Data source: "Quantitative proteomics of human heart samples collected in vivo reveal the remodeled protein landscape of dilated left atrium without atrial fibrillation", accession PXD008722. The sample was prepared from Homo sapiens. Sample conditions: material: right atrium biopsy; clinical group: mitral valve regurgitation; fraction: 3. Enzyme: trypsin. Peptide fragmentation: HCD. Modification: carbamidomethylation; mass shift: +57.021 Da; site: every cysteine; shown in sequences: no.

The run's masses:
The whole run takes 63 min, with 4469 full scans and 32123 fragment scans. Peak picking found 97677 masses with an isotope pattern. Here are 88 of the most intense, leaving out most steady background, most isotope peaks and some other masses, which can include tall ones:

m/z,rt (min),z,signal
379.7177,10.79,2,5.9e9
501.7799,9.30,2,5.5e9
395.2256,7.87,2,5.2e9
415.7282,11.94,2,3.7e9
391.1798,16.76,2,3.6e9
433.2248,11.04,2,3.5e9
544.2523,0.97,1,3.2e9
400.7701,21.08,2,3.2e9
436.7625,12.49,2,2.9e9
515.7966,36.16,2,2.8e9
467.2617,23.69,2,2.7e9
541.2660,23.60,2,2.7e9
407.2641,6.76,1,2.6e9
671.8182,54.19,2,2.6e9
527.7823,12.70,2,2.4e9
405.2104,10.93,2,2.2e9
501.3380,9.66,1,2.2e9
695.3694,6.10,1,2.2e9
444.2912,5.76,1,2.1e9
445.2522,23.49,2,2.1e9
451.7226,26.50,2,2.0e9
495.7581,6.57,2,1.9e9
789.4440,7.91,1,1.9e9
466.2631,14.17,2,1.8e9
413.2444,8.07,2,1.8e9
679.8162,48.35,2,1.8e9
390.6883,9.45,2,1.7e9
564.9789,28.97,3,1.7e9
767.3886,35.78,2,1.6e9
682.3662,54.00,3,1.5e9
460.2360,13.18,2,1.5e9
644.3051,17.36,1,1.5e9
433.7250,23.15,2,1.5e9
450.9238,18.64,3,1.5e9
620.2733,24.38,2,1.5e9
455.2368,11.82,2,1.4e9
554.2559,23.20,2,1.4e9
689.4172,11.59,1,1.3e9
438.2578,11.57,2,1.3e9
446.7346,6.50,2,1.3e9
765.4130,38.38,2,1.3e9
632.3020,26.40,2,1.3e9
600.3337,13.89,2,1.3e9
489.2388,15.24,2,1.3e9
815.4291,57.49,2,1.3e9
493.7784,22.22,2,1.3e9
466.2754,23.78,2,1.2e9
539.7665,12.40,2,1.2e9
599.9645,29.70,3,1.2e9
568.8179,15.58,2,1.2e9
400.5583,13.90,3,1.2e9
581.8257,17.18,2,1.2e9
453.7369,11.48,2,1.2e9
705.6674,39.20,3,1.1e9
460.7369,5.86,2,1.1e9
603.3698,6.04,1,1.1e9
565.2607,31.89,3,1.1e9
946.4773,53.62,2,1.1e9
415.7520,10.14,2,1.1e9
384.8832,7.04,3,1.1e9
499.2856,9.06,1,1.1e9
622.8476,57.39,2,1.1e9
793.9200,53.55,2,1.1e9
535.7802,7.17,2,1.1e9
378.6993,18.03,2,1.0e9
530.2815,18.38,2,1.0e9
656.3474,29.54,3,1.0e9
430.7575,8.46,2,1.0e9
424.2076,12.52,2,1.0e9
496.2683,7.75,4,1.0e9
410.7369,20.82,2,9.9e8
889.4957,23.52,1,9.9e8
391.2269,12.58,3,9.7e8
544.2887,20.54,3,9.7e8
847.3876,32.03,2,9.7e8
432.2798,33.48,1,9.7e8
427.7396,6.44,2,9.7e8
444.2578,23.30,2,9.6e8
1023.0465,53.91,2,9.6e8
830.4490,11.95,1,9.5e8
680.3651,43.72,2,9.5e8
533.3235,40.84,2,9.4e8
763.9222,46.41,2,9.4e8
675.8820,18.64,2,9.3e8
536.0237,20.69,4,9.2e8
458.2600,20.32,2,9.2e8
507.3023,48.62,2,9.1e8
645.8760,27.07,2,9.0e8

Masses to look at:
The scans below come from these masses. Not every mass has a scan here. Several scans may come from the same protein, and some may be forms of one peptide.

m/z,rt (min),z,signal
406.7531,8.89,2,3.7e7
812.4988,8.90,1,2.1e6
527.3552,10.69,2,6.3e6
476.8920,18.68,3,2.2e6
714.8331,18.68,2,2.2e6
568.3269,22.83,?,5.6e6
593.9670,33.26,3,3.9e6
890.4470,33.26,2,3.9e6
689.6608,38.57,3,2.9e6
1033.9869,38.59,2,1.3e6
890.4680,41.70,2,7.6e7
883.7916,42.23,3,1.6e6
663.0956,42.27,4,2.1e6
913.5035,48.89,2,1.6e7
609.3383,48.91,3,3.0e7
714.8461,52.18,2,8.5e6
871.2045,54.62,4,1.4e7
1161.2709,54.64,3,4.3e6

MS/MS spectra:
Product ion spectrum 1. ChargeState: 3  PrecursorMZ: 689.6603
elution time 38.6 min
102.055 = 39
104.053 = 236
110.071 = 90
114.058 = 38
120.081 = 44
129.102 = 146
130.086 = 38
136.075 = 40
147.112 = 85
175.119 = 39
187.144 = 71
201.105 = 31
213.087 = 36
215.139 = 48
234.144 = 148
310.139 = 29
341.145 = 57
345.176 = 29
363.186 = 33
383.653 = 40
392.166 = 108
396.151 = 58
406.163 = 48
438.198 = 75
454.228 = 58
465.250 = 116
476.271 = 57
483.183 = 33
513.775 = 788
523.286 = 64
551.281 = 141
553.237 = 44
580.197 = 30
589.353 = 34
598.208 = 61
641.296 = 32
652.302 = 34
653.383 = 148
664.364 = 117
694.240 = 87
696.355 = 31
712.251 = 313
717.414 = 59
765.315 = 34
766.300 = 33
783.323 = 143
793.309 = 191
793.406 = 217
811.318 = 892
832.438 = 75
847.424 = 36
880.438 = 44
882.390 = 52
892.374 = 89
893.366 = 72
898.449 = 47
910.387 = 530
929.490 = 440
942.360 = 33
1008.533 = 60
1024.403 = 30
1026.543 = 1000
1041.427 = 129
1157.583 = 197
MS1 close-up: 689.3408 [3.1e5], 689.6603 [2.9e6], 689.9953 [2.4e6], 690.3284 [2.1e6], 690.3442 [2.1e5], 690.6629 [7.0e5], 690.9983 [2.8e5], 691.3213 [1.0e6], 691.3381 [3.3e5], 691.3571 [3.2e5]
Assignment: EEHSDNVVMPPDQIIESK, 99%
Annotated peaks: 147.112 = y1+ +K; 234.144 = y2+ +S; 363.186 = y3+ +E; 476.271 = y4+ +I; 589.353 = y5+ +I; 717.414 = y6+ +Q; 832.438 = y7+ +D; 929.490 = y8+ +P; 465.250 = y8++; 1026.543 = y9+ +P; 513.775 = y9++; 1157.583 = y10+ +M; 396.151 = b3+ +EEH; 483.183 = b4+ +S; 598.208 = b5+ +D; 712.251 = b6+ +N; 811.318 = b7+ +V; 406.163 = b7++; 910.387 = b8+ +V; 1041.427 = b9+ +M; 129.102 = y1-H2O+; 130.086 = y1-NH3+; 345.176 = y3-H2O+; 1008.533 = y9-H2O+; 580.197 = b5-H2O+; 694.240 = b6-H2O+; 793.309 = b7-H2O+; 892.374 = b8-H2O+; 893.366 = b8-NH3+; 1024.403 = b9-NH3+; 102.055 = a1+; 783.323 = a7+; 882.390 = a8+; 213.087 = PD internal; 310.139 = PPD internal; 341.145 = PDQ internal; 438.198 = PPDQ internal; 454.228 = PDQI internal; 551.281 = PPDQI internal; 664.364 = PPDQII internal; 696.355 = PDQIIE internal; 104.053 = M immonium; 110.071 = H immonium

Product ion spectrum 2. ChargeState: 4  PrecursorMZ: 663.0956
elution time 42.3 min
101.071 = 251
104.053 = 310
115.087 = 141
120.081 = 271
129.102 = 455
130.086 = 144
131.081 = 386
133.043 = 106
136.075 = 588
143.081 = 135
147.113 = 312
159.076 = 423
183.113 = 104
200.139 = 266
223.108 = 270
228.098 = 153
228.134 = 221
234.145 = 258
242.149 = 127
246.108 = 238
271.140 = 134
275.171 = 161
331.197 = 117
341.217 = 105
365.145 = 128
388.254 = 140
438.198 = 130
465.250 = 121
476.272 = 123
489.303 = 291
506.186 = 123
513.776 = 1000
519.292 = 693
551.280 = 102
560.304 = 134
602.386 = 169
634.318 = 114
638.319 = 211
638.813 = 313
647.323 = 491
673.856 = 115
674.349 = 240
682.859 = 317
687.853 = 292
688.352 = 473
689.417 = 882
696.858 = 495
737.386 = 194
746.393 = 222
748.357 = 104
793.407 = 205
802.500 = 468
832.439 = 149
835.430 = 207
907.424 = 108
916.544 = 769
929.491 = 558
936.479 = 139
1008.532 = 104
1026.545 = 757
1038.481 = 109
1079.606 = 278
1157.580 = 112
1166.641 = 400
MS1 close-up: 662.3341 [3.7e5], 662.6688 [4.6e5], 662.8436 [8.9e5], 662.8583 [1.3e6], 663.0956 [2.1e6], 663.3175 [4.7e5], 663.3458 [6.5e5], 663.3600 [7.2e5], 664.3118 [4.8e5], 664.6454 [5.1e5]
Assignment: QVLLKEEHSDNVVMPPDQIIESK as its M+1 isotope, 99%
Annotated peaks: 147.113 = y1+ +K; 234.145 = y2+ +S; 476.272 = y4+ +IE; 832.439 = y7+ +DQI; 929.491 = y8+ +P; 465.250 = y8++; 1026.545 = y9+ +P; 513.776 = y9++; 1157.580 = y10+ +M; 228.134 = b2+ +QV; 341.217 = b3+ +L; 647.323 = b11++; 696.858 = b12++ +V; 746.393 = b13++ +V; 129.102 = y1-H2O+; 130.086 = y1-NH3+; 1008.532 = y9-H2O+; 638.319 = b11-H2O++; 638.813 = b11-NH3++; 687.853 = b12-H2O++; 688.352 = b12-NH3++; 737.386 = b13-H2O++; 101.071 = a1+; 200.139 = a2+; 242.149 = QI internal; 438.198 = PPDQ internal; 551.280 = PPDQI internal; 104.053 = M immonium

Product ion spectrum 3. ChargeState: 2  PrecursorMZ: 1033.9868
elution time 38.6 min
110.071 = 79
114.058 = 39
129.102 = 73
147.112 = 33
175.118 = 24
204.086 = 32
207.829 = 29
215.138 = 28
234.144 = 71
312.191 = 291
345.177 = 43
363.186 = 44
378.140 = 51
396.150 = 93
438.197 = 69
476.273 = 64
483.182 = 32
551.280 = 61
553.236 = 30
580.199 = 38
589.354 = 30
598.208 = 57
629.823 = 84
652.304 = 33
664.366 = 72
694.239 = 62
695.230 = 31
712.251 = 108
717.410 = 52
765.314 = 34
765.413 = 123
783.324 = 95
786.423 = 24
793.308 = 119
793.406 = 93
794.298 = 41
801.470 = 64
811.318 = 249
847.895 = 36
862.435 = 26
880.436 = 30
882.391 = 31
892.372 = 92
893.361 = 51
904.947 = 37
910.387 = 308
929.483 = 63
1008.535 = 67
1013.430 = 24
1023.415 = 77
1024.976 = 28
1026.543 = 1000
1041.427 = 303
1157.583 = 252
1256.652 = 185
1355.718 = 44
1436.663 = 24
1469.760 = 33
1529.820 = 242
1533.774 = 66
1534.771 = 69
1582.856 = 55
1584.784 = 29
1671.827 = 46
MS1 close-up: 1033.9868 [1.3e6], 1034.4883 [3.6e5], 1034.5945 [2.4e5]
Same neutral mass as scan 1, at another charge and at about the same time. Recurring here: that scan's y2+, y3+, y4+, y5+, y6+, y8+, y9+ and y10+.
Assignment: EEHSDNVVMPPDQIIESK, 99%
Annotated peaks: 147.112 = y1+ +K; 234.144 = y2+ +S; 363.186 = y3+ +E; 476.273 = y4+ +I; 589.354 = y5+ +I; 717.410 = y6+ +Q; 929.483 = y8+ +PD; 1026.543 = y9+ +P; 1157.583 = y10+ +M; 1256.652 = y11+ +V; 1355.718 = y12+ +V; 1469.760 = y13+ +N; 1584.784 = y14+ +D; 1671.827 = y15+ +S; 904.947 = y16++ +H; 396.150 = b3+ +EEH; 483.182 = b4+ +S; 598.208 = b5+ +D; 712.251 = b6+ +N; 811.318 = b7+ +V; 910.387 = b8+ +V; 1041.427 = b9+ +M; 129.102 = y1-H2O+; 345.177 = y3-H2O+; 1008.535 = y9-H2O+; 378.140 = b3-H2O+; 580.199 = b5-H2O+; 694.239 = b6-H2O+; 695.230 = b6-NH3+; 793.308 = b7-H2O+; 794.298 = b7-NH3+; 892.372 = b8-H2O+; 893.361 = b8-NH3+; 1023.415 = b9-H2O+; 783.324 = a7+; 882.391 = a8+; 1013.430 = a9+; 1024.976 = parent-H2O++; 438.197 = PPDQ internal; 551.280 = PPDQI internal; 664.366 = PPDQII internal; 110.071 = H immonium

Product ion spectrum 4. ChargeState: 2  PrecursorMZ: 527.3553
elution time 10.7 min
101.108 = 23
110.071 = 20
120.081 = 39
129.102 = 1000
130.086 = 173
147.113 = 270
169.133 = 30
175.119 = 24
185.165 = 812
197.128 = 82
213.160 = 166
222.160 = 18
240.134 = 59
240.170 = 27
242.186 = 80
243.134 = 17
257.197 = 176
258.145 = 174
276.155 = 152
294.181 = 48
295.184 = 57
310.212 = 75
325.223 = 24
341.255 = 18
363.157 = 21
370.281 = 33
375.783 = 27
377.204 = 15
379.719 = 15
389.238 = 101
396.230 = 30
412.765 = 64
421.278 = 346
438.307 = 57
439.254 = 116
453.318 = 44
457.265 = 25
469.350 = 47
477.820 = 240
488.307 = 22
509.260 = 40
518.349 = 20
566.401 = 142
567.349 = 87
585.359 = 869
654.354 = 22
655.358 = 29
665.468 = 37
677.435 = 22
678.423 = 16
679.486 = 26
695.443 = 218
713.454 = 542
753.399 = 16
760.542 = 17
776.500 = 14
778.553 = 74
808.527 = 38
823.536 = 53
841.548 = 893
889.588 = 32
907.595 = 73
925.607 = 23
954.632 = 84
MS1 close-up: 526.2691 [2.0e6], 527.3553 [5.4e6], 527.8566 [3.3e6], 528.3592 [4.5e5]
Assignment: VIKKPVIEK, 99%
Annotated peaks: 147.113 = y1+ +K; 276.155 = y2+ +E; 389.238 = y3+ +I; 488.307 = y4+ +V; 585.359 = y5+ +P; 713.454 = y6+ +K; 841.548 = y7+ +K; 421.278 = y7++; 954.632 = y8+ +I; 477.820 = y8++; 213.160 = b2+ +VI; 341.255 = b3+ +K; 469.350 = b4+ +K; 566.401 = b5+ +P; 665.468 = b6+ +V; 778.553 = b7+ +I; 907.595 = b8+ +E; 129.102 = y1-H2O+; 130.086 = y1-NH3+; 258.145 = y2-H2O+; 567.349 = y5-H2O+; 695.443 = y6-H2O+; 823.536 = y7-H2O+; 412.765 = y7-NH3++; 760.542 = b7-H2O+; 889.588 = b8-H2O+; 185.165 = a2+; 518.349 = parent-H2O++; 169.133 = PV-CO internal; 197.128 = PV internal; 242.186 = IK internal; 243.134 = IE internal; 257.197 = KK internal; 310.212 = PVI internal; 325.223 = KPV internal; 370.281 = IKK internal; 438.307 = KPVI internal; 439.254 = PVIE internal; 453.318 = KKPV internal; 101.108 = K immonium

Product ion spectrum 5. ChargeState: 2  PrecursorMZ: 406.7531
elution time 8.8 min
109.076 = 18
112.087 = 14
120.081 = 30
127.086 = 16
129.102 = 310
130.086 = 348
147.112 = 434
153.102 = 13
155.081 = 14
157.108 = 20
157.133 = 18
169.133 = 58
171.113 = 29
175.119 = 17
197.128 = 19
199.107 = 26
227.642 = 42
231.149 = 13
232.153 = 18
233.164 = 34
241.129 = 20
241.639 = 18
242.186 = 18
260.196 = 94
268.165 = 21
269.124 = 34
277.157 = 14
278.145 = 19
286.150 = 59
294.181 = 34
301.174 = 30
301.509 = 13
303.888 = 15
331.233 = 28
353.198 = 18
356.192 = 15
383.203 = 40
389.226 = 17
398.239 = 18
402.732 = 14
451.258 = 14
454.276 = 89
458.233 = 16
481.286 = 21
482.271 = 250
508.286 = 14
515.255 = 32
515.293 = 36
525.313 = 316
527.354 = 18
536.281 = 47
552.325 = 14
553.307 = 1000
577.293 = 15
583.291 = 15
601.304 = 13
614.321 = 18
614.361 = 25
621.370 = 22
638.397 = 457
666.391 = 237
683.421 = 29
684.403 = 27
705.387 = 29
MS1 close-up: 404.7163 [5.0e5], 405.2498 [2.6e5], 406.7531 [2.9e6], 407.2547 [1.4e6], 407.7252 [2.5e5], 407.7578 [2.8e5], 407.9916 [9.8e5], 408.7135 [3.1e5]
Assignment: REPVAIK, 98%
Annotated peaks: 147.112 = y1+ +K; 260.196 = y2+ +I; 331.233 = y3+ +A; 527.354 = y5+ +PV; 286.150 = b2+ +RE; 383.203 = b3+ +P; 482.271 = b4+ +V; 241.639 = b4++; 553.307 = b5+ +A; 277.157 = b5++; 666.391 = b6+ +I; 129.102 = y1-H2O+; 130.086 = y1-NH3+; 242.186 = y2-H2O+; 269.124 = b2-NH3+; 536.281 = b5-NH3+; 454.276 = a4+; 525.313 = a5+; 638.397 = a6+; 398.239 = parent-NH3++; 169.133 = PV-CO internal; 171.113 = VA internal; 197.128 = PV internal; 268.165 = PVA internal; 112.087 = R-NH3 immonium

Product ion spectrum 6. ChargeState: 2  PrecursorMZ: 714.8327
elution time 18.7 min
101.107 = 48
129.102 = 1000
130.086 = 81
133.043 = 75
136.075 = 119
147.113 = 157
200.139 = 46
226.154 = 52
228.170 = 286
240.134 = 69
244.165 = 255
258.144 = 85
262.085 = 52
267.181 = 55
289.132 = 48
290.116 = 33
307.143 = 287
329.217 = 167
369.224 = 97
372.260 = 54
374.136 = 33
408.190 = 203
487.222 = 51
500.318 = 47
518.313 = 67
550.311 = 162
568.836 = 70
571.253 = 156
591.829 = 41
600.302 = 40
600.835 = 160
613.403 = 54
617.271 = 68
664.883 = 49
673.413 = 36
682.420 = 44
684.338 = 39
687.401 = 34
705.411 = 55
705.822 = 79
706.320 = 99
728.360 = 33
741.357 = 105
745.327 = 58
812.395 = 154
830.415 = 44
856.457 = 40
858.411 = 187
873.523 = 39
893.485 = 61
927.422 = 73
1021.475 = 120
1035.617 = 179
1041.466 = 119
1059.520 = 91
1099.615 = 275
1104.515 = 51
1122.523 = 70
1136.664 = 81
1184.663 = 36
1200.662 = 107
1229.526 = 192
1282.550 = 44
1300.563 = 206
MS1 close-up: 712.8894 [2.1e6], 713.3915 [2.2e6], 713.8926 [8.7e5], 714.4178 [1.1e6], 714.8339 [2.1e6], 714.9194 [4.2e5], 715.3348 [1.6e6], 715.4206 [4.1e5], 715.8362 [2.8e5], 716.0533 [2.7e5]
Assignment: KAGMNDAGLYTCK, 99%
Annotated peaks: 147.113 = y1+ +K; 307.143 = y2+ +C; 408.190 = y3+ +T; 571.253 = y4+ +Y; 684.338 = y5+ +L; 741.357 = y6+ +G; 812.395 = y7+ +A; 927.422 = y8+ +D; 1041.466 = y9+ +N; 1229.526 = y11+ +GM; 1300.563 = y12+ +A; 200.139 = b2+ +KA; 617.271 = b6+; 745.327 = b8+ +AG; 858.411 = b9+ +L; 1021.475 = b10+ +Y; 1122.523 = b11+ +T; 1282.550 = b12+ +C; 129.102 = y1-H2O+; 130.086 = y1-NH3+; 289.132 = y2-H2O+; 290.116 = y2-NH3+; 240.134 = b3-NH3+; 1104.515 = b11-H2O+; 101.107 = a1+; 830.415 = a9+; 705.822 = parent-H2O++; 706.320 = parent-NH3++; 262.085 = TC internal; 133.043 = C(cam) immonium; 136.075 = Y immonium
Probable co-eluting peptide: VKTPEM[+15.9949]IIQKPK [z=2] - 228.170 = b2+; 244.165 = y2+; 329.217 = b3+; 372.260 = y3+; 500.318 = y4+; 613.403 = y5+; 873.523 = y7+; 1099.615 = y9+; 1184.663 = b10+; 1200.662 = y10+

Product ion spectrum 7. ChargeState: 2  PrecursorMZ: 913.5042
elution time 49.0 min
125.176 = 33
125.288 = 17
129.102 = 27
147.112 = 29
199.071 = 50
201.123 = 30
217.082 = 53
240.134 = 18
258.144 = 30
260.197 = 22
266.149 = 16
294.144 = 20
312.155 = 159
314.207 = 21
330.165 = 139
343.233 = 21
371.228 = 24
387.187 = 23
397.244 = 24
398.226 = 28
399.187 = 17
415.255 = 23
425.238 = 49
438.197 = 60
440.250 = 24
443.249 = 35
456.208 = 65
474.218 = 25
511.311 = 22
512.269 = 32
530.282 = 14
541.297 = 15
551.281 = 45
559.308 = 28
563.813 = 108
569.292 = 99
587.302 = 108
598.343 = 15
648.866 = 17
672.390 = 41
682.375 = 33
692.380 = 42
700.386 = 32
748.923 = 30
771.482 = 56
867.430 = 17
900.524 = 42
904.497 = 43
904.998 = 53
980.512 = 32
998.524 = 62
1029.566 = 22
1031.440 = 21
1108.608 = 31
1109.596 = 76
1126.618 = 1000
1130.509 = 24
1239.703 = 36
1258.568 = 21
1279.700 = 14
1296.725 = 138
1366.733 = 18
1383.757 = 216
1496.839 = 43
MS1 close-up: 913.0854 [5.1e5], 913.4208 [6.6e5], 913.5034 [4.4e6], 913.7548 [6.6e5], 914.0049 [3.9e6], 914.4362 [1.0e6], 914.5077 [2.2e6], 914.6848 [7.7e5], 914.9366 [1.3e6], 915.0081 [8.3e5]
Assignment: ESLLSGIPEEQRLNLK, 99%
Annotated peaks: 147.112 = y1+ +K; 260.197 = y2+ +L; 771.482 = y6+; 900.524 = y7+ +E; 1029.566 = y8+ +E; 1126.618 = y9+ +P; 563.813 = y9++; 1239.703 = y10+ +I; 1296.725 = y11+ +G; 648.866 = y11++; 1383.757 = y12+ +S; 692.380 = y12++; 1496.839 = y13+ +L; 748.923 = y13++; 217.082 = b2+ +ES; 330.165 = b3+ +L; 443.249 = b4+ +L; 530.282 = b5+ +S; 587.302 = b6+ +G; 700.386 = b7+ +I; 129.102 = y1-H2O+; 1108.608 = y9-H2O+; 1109.596 = y9-NH3+; 1279.700 = y11-NH3+; 1366.733 = y12-NH3+; 199.071 = b2-H2O+; 312.155 = b3-H2O+; 425.238 = b4-H2O+; 512.269 = b5-H2O+; 569.292 = b6-H2O+; 682.375 = b7-H2O+; 415.255 = a4+; 559.308 = a6+; 672.390 = a7+; 904.497 = parent-H2O++; 201.123 = SL internal; 240.134 = LSG-H2O internal; 258.144 = LSG internal; 314.207 = SLL internal; 371.228 = LLSG internal; 904.998 = parent-H2O++ M+1

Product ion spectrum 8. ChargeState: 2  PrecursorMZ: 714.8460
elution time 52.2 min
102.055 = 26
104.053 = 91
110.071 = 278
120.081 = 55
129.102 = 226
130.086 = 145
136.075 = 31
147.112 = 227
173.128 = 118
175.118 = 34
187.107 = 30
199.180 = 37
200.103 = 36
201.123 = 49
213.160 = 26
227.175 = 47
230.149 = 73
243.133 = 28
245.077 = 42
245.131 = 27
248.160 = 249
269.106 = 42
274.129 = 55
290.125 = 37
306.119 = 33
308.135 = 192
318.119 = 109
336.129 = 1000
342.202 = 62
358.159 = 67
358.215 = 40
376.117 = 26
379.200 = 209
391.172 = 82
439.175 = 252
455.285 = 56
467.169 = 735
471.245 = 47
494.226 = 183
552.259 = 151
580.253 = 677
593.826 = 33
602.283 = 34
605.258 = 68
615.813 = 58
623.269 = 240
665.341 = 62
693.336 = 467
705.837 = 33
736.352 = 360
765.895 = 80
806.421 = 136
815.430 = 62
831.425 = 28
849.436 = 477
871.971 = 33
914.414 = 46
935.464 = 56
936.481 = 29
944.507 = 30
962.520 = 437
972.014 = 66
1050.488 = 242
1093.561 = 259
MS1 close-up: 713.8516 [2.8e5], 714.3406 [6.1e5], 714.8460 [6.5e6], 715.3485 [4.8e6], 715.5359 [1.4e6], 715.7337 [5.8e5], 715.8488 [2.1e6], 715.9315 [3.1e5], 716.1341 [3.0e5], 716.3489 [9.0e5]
Assignment: [-17.0265]-QSHMLLIEDMTK, 99%
Annotated peaks: 147.112 = y1+ +K; 248.160 = y2+ +T; 379.200 = y3+ +M; 494.226 = y4+ +D; 623.269 = y5+ +E; 736.352 = y6+ +I; 849.436 = y7+ +L; 962.520 = y8+ +L; 1093.561 = y9+ +M; 615.813 = y10++ +H; 336.129 = b3+ +[-17.0265]-QSH; 467.169 = b4+ +M; 580.253 = b5+ +L; 693.336 = b6+ +L; 806.421 = b7+ +I; 935.464 = b8+ +E; 1050.488 = b9+ +D; 129.102 = y1-H2O+; 130.086 = y1-NH3+; 230.149 = y2-H2O+; 605.258 = y5-H2O+; 831.425 = y7-H2O+; 944.507 = y8-H2O+; 318.119 = b3-H2O+; 308.135 = a3+; 439.175 = a4+; 552.259 = a5+; 665.341 = a6+; 705.837 = parent-H2O++; 199.180 = LL-CO internal; 227.175 = LL internal; 243.133 = IE internal; 245.077 = ED internal; 245.131 = ML internal; 269.106 = HM internal; 358.159 = IED internal; 358.215 = MLL internal; 376.117 = EDM internal; 471.245 = LIED internal; 102.055 = E immonium; 104.053 = M immonium; 110.071 = H immonium

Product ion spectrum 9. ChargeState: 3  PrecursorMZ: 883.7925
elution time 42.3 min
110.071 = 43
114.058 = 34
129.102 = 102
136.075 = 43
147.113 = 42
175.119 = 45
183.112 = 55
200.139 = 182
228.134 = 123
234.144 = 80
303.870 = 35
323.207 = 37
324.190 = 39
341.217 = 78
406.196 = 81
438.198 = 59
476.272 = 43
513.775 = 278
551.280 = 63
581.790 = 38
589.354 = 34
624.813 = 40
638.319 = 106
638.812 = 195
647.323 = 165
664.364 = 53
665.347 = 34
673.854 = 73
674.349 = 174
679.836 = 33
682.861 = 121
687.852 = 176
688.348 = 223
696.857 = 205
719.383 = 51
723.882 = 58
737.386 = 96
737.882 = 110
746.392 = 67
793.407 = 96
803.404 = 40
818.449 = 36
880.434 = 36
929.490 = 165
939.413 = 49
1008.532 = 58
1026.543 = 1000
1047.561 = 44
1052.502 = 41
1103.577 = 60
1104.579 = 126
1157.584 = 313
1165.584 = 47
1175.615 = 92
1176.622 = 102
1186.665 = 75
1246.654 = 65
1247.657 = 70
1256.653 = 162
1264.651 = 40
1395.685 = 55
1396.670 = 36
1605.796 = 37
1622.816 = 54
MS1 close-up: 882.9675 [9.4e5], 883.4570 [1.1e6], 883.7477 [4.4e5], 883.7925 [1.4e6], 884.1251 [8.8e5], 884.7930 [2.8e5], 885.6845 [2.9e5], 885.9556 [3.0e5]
Assignment: QVLLKEEHSDNVVMPPDQIIESK as its M+1 isotope, 99%
Annotated peaks: 147.113 = y1+ +K; 234.144 = y2+ +S; 476.272 = y4+ +IE; 589.354 = y5+ +I; 929.490 = y8+ +PDQ; 1026.543 = y9+ +P; 513.775 = y9++; 1157.584 = y10+ +M; 1256.653 = y11+ +V; 228.134 = b2+ +QV; 341.217 = b3+ +L; 647.323 = b11++; 696.857 = b12++ +V; 746.392 = b13++ +V; 1622.816 = b14+ +M; 129.102 = y1-H2O+; 1008.532 = y9-H2O+; 323.207 = b3-H2O+; 324.190 = b3-NH3+; 581.790 = b10-NH3++; 638.319 = b11-H2O++; 638.812 = b11-NH3++; 687.852 = b12-H2O++; 688.348 = b12-NH3++; 737.386 = b13-H2O++; 737.882 = b13-NH3++; 1605.796 = b14-NH3+; 803.404 = b14-NH3++; 200.139 = a2+; 438.198 = PPDQ internal; 551.280 = PPDQI internal; 664.364 = PPDQII internal; 110.071 = H immonium

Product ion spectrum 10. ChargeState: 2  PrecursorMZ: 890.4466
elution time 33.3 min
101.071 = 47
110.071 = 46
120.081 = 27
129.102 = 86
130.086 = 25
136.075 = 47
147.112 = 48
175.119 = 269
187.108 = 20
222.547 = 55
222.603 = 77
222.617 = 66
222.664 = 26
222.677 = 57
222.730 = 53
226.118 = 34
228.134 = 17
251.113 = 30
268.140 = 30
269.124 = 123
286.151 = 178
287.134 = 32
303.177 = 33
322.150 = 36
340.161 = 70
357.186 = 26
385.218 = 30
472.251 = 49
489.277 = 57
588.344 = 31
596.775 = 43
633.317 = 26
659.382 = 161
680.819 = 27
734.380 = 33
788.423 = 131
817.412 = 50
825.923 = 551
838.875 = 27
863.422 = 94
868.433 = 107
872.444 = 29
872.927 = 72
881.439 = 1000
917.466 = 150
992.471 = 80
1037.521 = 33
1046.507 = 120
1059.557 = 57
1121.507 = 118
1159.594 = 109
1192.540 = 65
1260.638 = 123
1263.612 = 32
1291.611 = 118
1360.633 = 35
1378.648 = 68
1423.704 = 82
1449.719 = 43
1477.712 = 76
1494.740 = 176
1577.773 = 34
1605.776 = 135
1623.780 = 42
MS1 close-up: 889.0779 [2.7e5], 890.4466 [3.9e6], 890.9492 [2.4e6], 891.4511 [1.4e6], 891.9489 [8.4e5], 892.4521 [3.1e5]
Assignment: ERAYTLEEEAVSVQR, 99%
Annotated peaks: 175.119 = y1+ +R; 303.177 = y2+ +Q; 489.277 = y4+ +SV; 588.344 = y5+ +V; 659.382 = y6+ +A; 788.423 = y7+ +E; 917.466 = y8+ +E; 1046.507 = y9+ +E; 1159.594 = y10+ +L; 1260.638 = y11+ +T; 1423.704 = y12+ +Y; 1494.740 = y13+ +A; 825.923 = y14++ +R; 286.151 = b2+ +ER; 357.186 = b3+ +A; 734.380 = b6+ +YTL; 863.422 = b7+ +E; 992.471 = b8+ +E; 1121.507 = b9+ +E; 1192.540 = b10+ +A; 596.775 = b10++; 1291.611 = b11+ +V; 1378.648 = b12+ +S; 1477.712 = b13+ +V; 1605.776 = b14+ +Q; 385.218 = y3-NH3+; 472.251 = y4-NH3+; 817.412 = y14-NH3++; 268.140 = b2-H2O+; 269.124 = b2-NH3+; 340.161 = b3-NH3+; 1360.633 = b12-H2O+; 680.819 = b12-H2O++; 1263.612 = a11+; 1449.719 = a13+; 1577.773 = a14+; 881.439 = parent-H2O++; 187.108 = VS internal; 228.134 = VQ internal; 101.071 = Q immonium; 136.075 = Y immonium

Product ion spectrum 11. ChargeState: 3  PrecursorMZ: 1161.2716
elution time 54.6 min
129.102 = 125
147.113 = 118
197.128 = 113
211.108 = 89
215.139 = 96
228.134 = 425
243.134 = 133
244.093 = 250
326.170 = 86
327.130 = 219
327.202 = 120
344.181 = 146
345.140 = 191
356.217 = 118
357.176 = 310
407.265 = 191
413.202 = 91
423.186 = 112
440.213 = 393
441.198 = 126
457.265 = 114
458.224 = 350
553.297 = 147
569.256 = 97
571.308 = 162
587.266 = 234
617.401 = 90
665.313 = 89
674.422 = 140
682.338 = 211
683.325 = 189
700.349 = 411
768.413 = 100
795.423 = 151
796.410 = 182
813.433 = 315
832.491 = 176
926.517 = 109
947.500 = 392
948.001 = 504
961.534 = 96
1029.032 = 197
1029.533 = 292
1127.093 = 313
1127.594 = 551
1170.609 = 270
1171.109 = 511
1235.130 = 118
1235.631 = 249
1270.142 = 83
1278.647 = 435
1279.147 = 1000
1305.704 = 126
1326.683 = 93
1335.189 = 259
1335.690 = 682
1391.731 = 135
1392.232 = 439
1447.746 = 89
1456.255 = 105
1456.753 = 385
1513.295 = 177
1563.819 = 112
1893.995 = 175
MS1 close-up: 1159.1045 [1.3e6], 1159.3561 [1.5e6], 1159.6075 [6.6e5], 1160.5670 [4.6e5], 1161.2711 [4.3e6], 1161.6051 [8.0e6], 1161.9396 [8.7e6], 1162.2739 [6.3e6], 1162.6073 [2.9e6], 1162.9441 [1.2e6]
Assignment: INETLELLSESPVYPTKFDSEKEGTGPIFIK, 99%
Annotated peaks: 147.113 = y1+ +K; 407.265 = y3+ +FI; 617.401 = y5+ +PI; 674.422 = y6+ +G; 832.491 = y8+ +GT; 961.534 = y9+ +E; 1305.704 = y12+ +SEK; 1893.995 = y17+; 947.500 = y17++; 1029.032 = y18++ +Y; 1127.093 = y20++ +PV; 1170.609 = y21++ +S; 1235.130 = y22++ +E; 1278.647 = y23++ +S; 1335.189 = y24++ +L; 1391.731 = y25++ +L; 1456.255 = y26++ +E; 228.134 = b2+ +IN; 357.176 = b3+ +E; 458.224 = b4+ +T; 571.308 = b5+ +L; 700.349 = b6+ +E; 813.433 = b7+ +L; 926.517 = b8+ +L; 1326.683 = b12+; 129.102 = y1-H2O+; 1270.142 = y23-NH3++; 1447.746 = y26-NH3++; 211.108 = b2-NH3+; 440.213 = b4-H2O+; 441.198 = b4-NH3+; 553.297 = b5-H2O+; 682.338 = b6-H2O+; 683.325 = b6-NH3+; 795.423 = b7-H2O+; 796.410 = b7-NH3+; 197.128 = PV internal; 215.139 = TL internal; 243.134 = LE internal; 244.093 = NE internal; 326.170 = ETL-H2O internal; 327.130 = NET-H2O internal; 327.202 = PTK internal; 344.181 = ETL internal; 345.140 = NET internal; 356.217 = LEL internal; 413.202 = ESPV internal; 457.265 = TLEL internal; 948.001 = y17++ M+1; 1029.533 = y18++ M+1; 1127.594 = y20++ M+1; 1171.109 = y21++ M+1; 1235.631 = y22++ M+1; 1279.147 = y23++ M+1; 1335.690 = y24++ M+1

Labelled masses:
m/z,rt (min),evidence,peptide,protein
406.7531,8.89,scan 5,REPVAIK,TTN
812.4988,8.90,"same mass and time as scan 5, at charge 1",REPVAIK,TTN
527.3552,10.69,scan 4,VIKKPVIEK,TTN
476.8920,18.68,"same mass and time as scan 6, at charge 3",KAGMNDAGLYTCK,TTN
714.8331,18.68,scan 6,KAGMNDAGLYTCK,TTN
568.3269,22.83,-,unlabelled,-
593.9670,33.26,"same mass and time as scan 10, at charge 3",ERAYTLEEEAVSVQR,TTN
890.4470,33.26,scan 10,ERAYTLEEEAVSVQR,TTN
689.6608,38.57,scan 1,EEHSDNVVMPPDQIIESK,TTN
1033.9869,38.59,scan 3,EEHSDNVVMPPDQIIESK,TTN
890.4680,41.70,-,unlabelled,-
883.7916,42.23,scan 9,QVLLKEEHSDNVVMPPDQIIESK as its M+1 isotope,TTN
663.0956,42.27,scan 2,QVLLKEEHSDNVVMPPDQIIESK as its M+1 isotope,TTN
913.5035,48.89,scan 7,ESLLSGIPEEQRLNLK,TTN
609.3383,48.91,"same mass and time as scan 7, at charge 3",ESLLSGIPEEQRLNLK,TTN
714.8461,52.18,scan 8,[-17.0265]-QSHMLLIEDMTK,TTN
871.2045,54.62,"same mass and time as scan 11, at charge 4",INETLELLSESPVYPTKFDSEKEGTGPIFIK,TTN
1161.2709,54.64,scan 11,INETLELLSESPVYPTKFDSEKEGTGPIFIK,TTN

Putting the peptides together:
- Scans 1, 2, 3, 4, 5, 6, 7, 8, 9, 10 and 11: 9 peptides of Titin (TTN, Q8WZ42). These scans cover residues 2408-2419, 3477-3507, 4021-4050, 4064-4079, 9238-9250, 10107-10115 and 10654-10668 of its 34350 residues.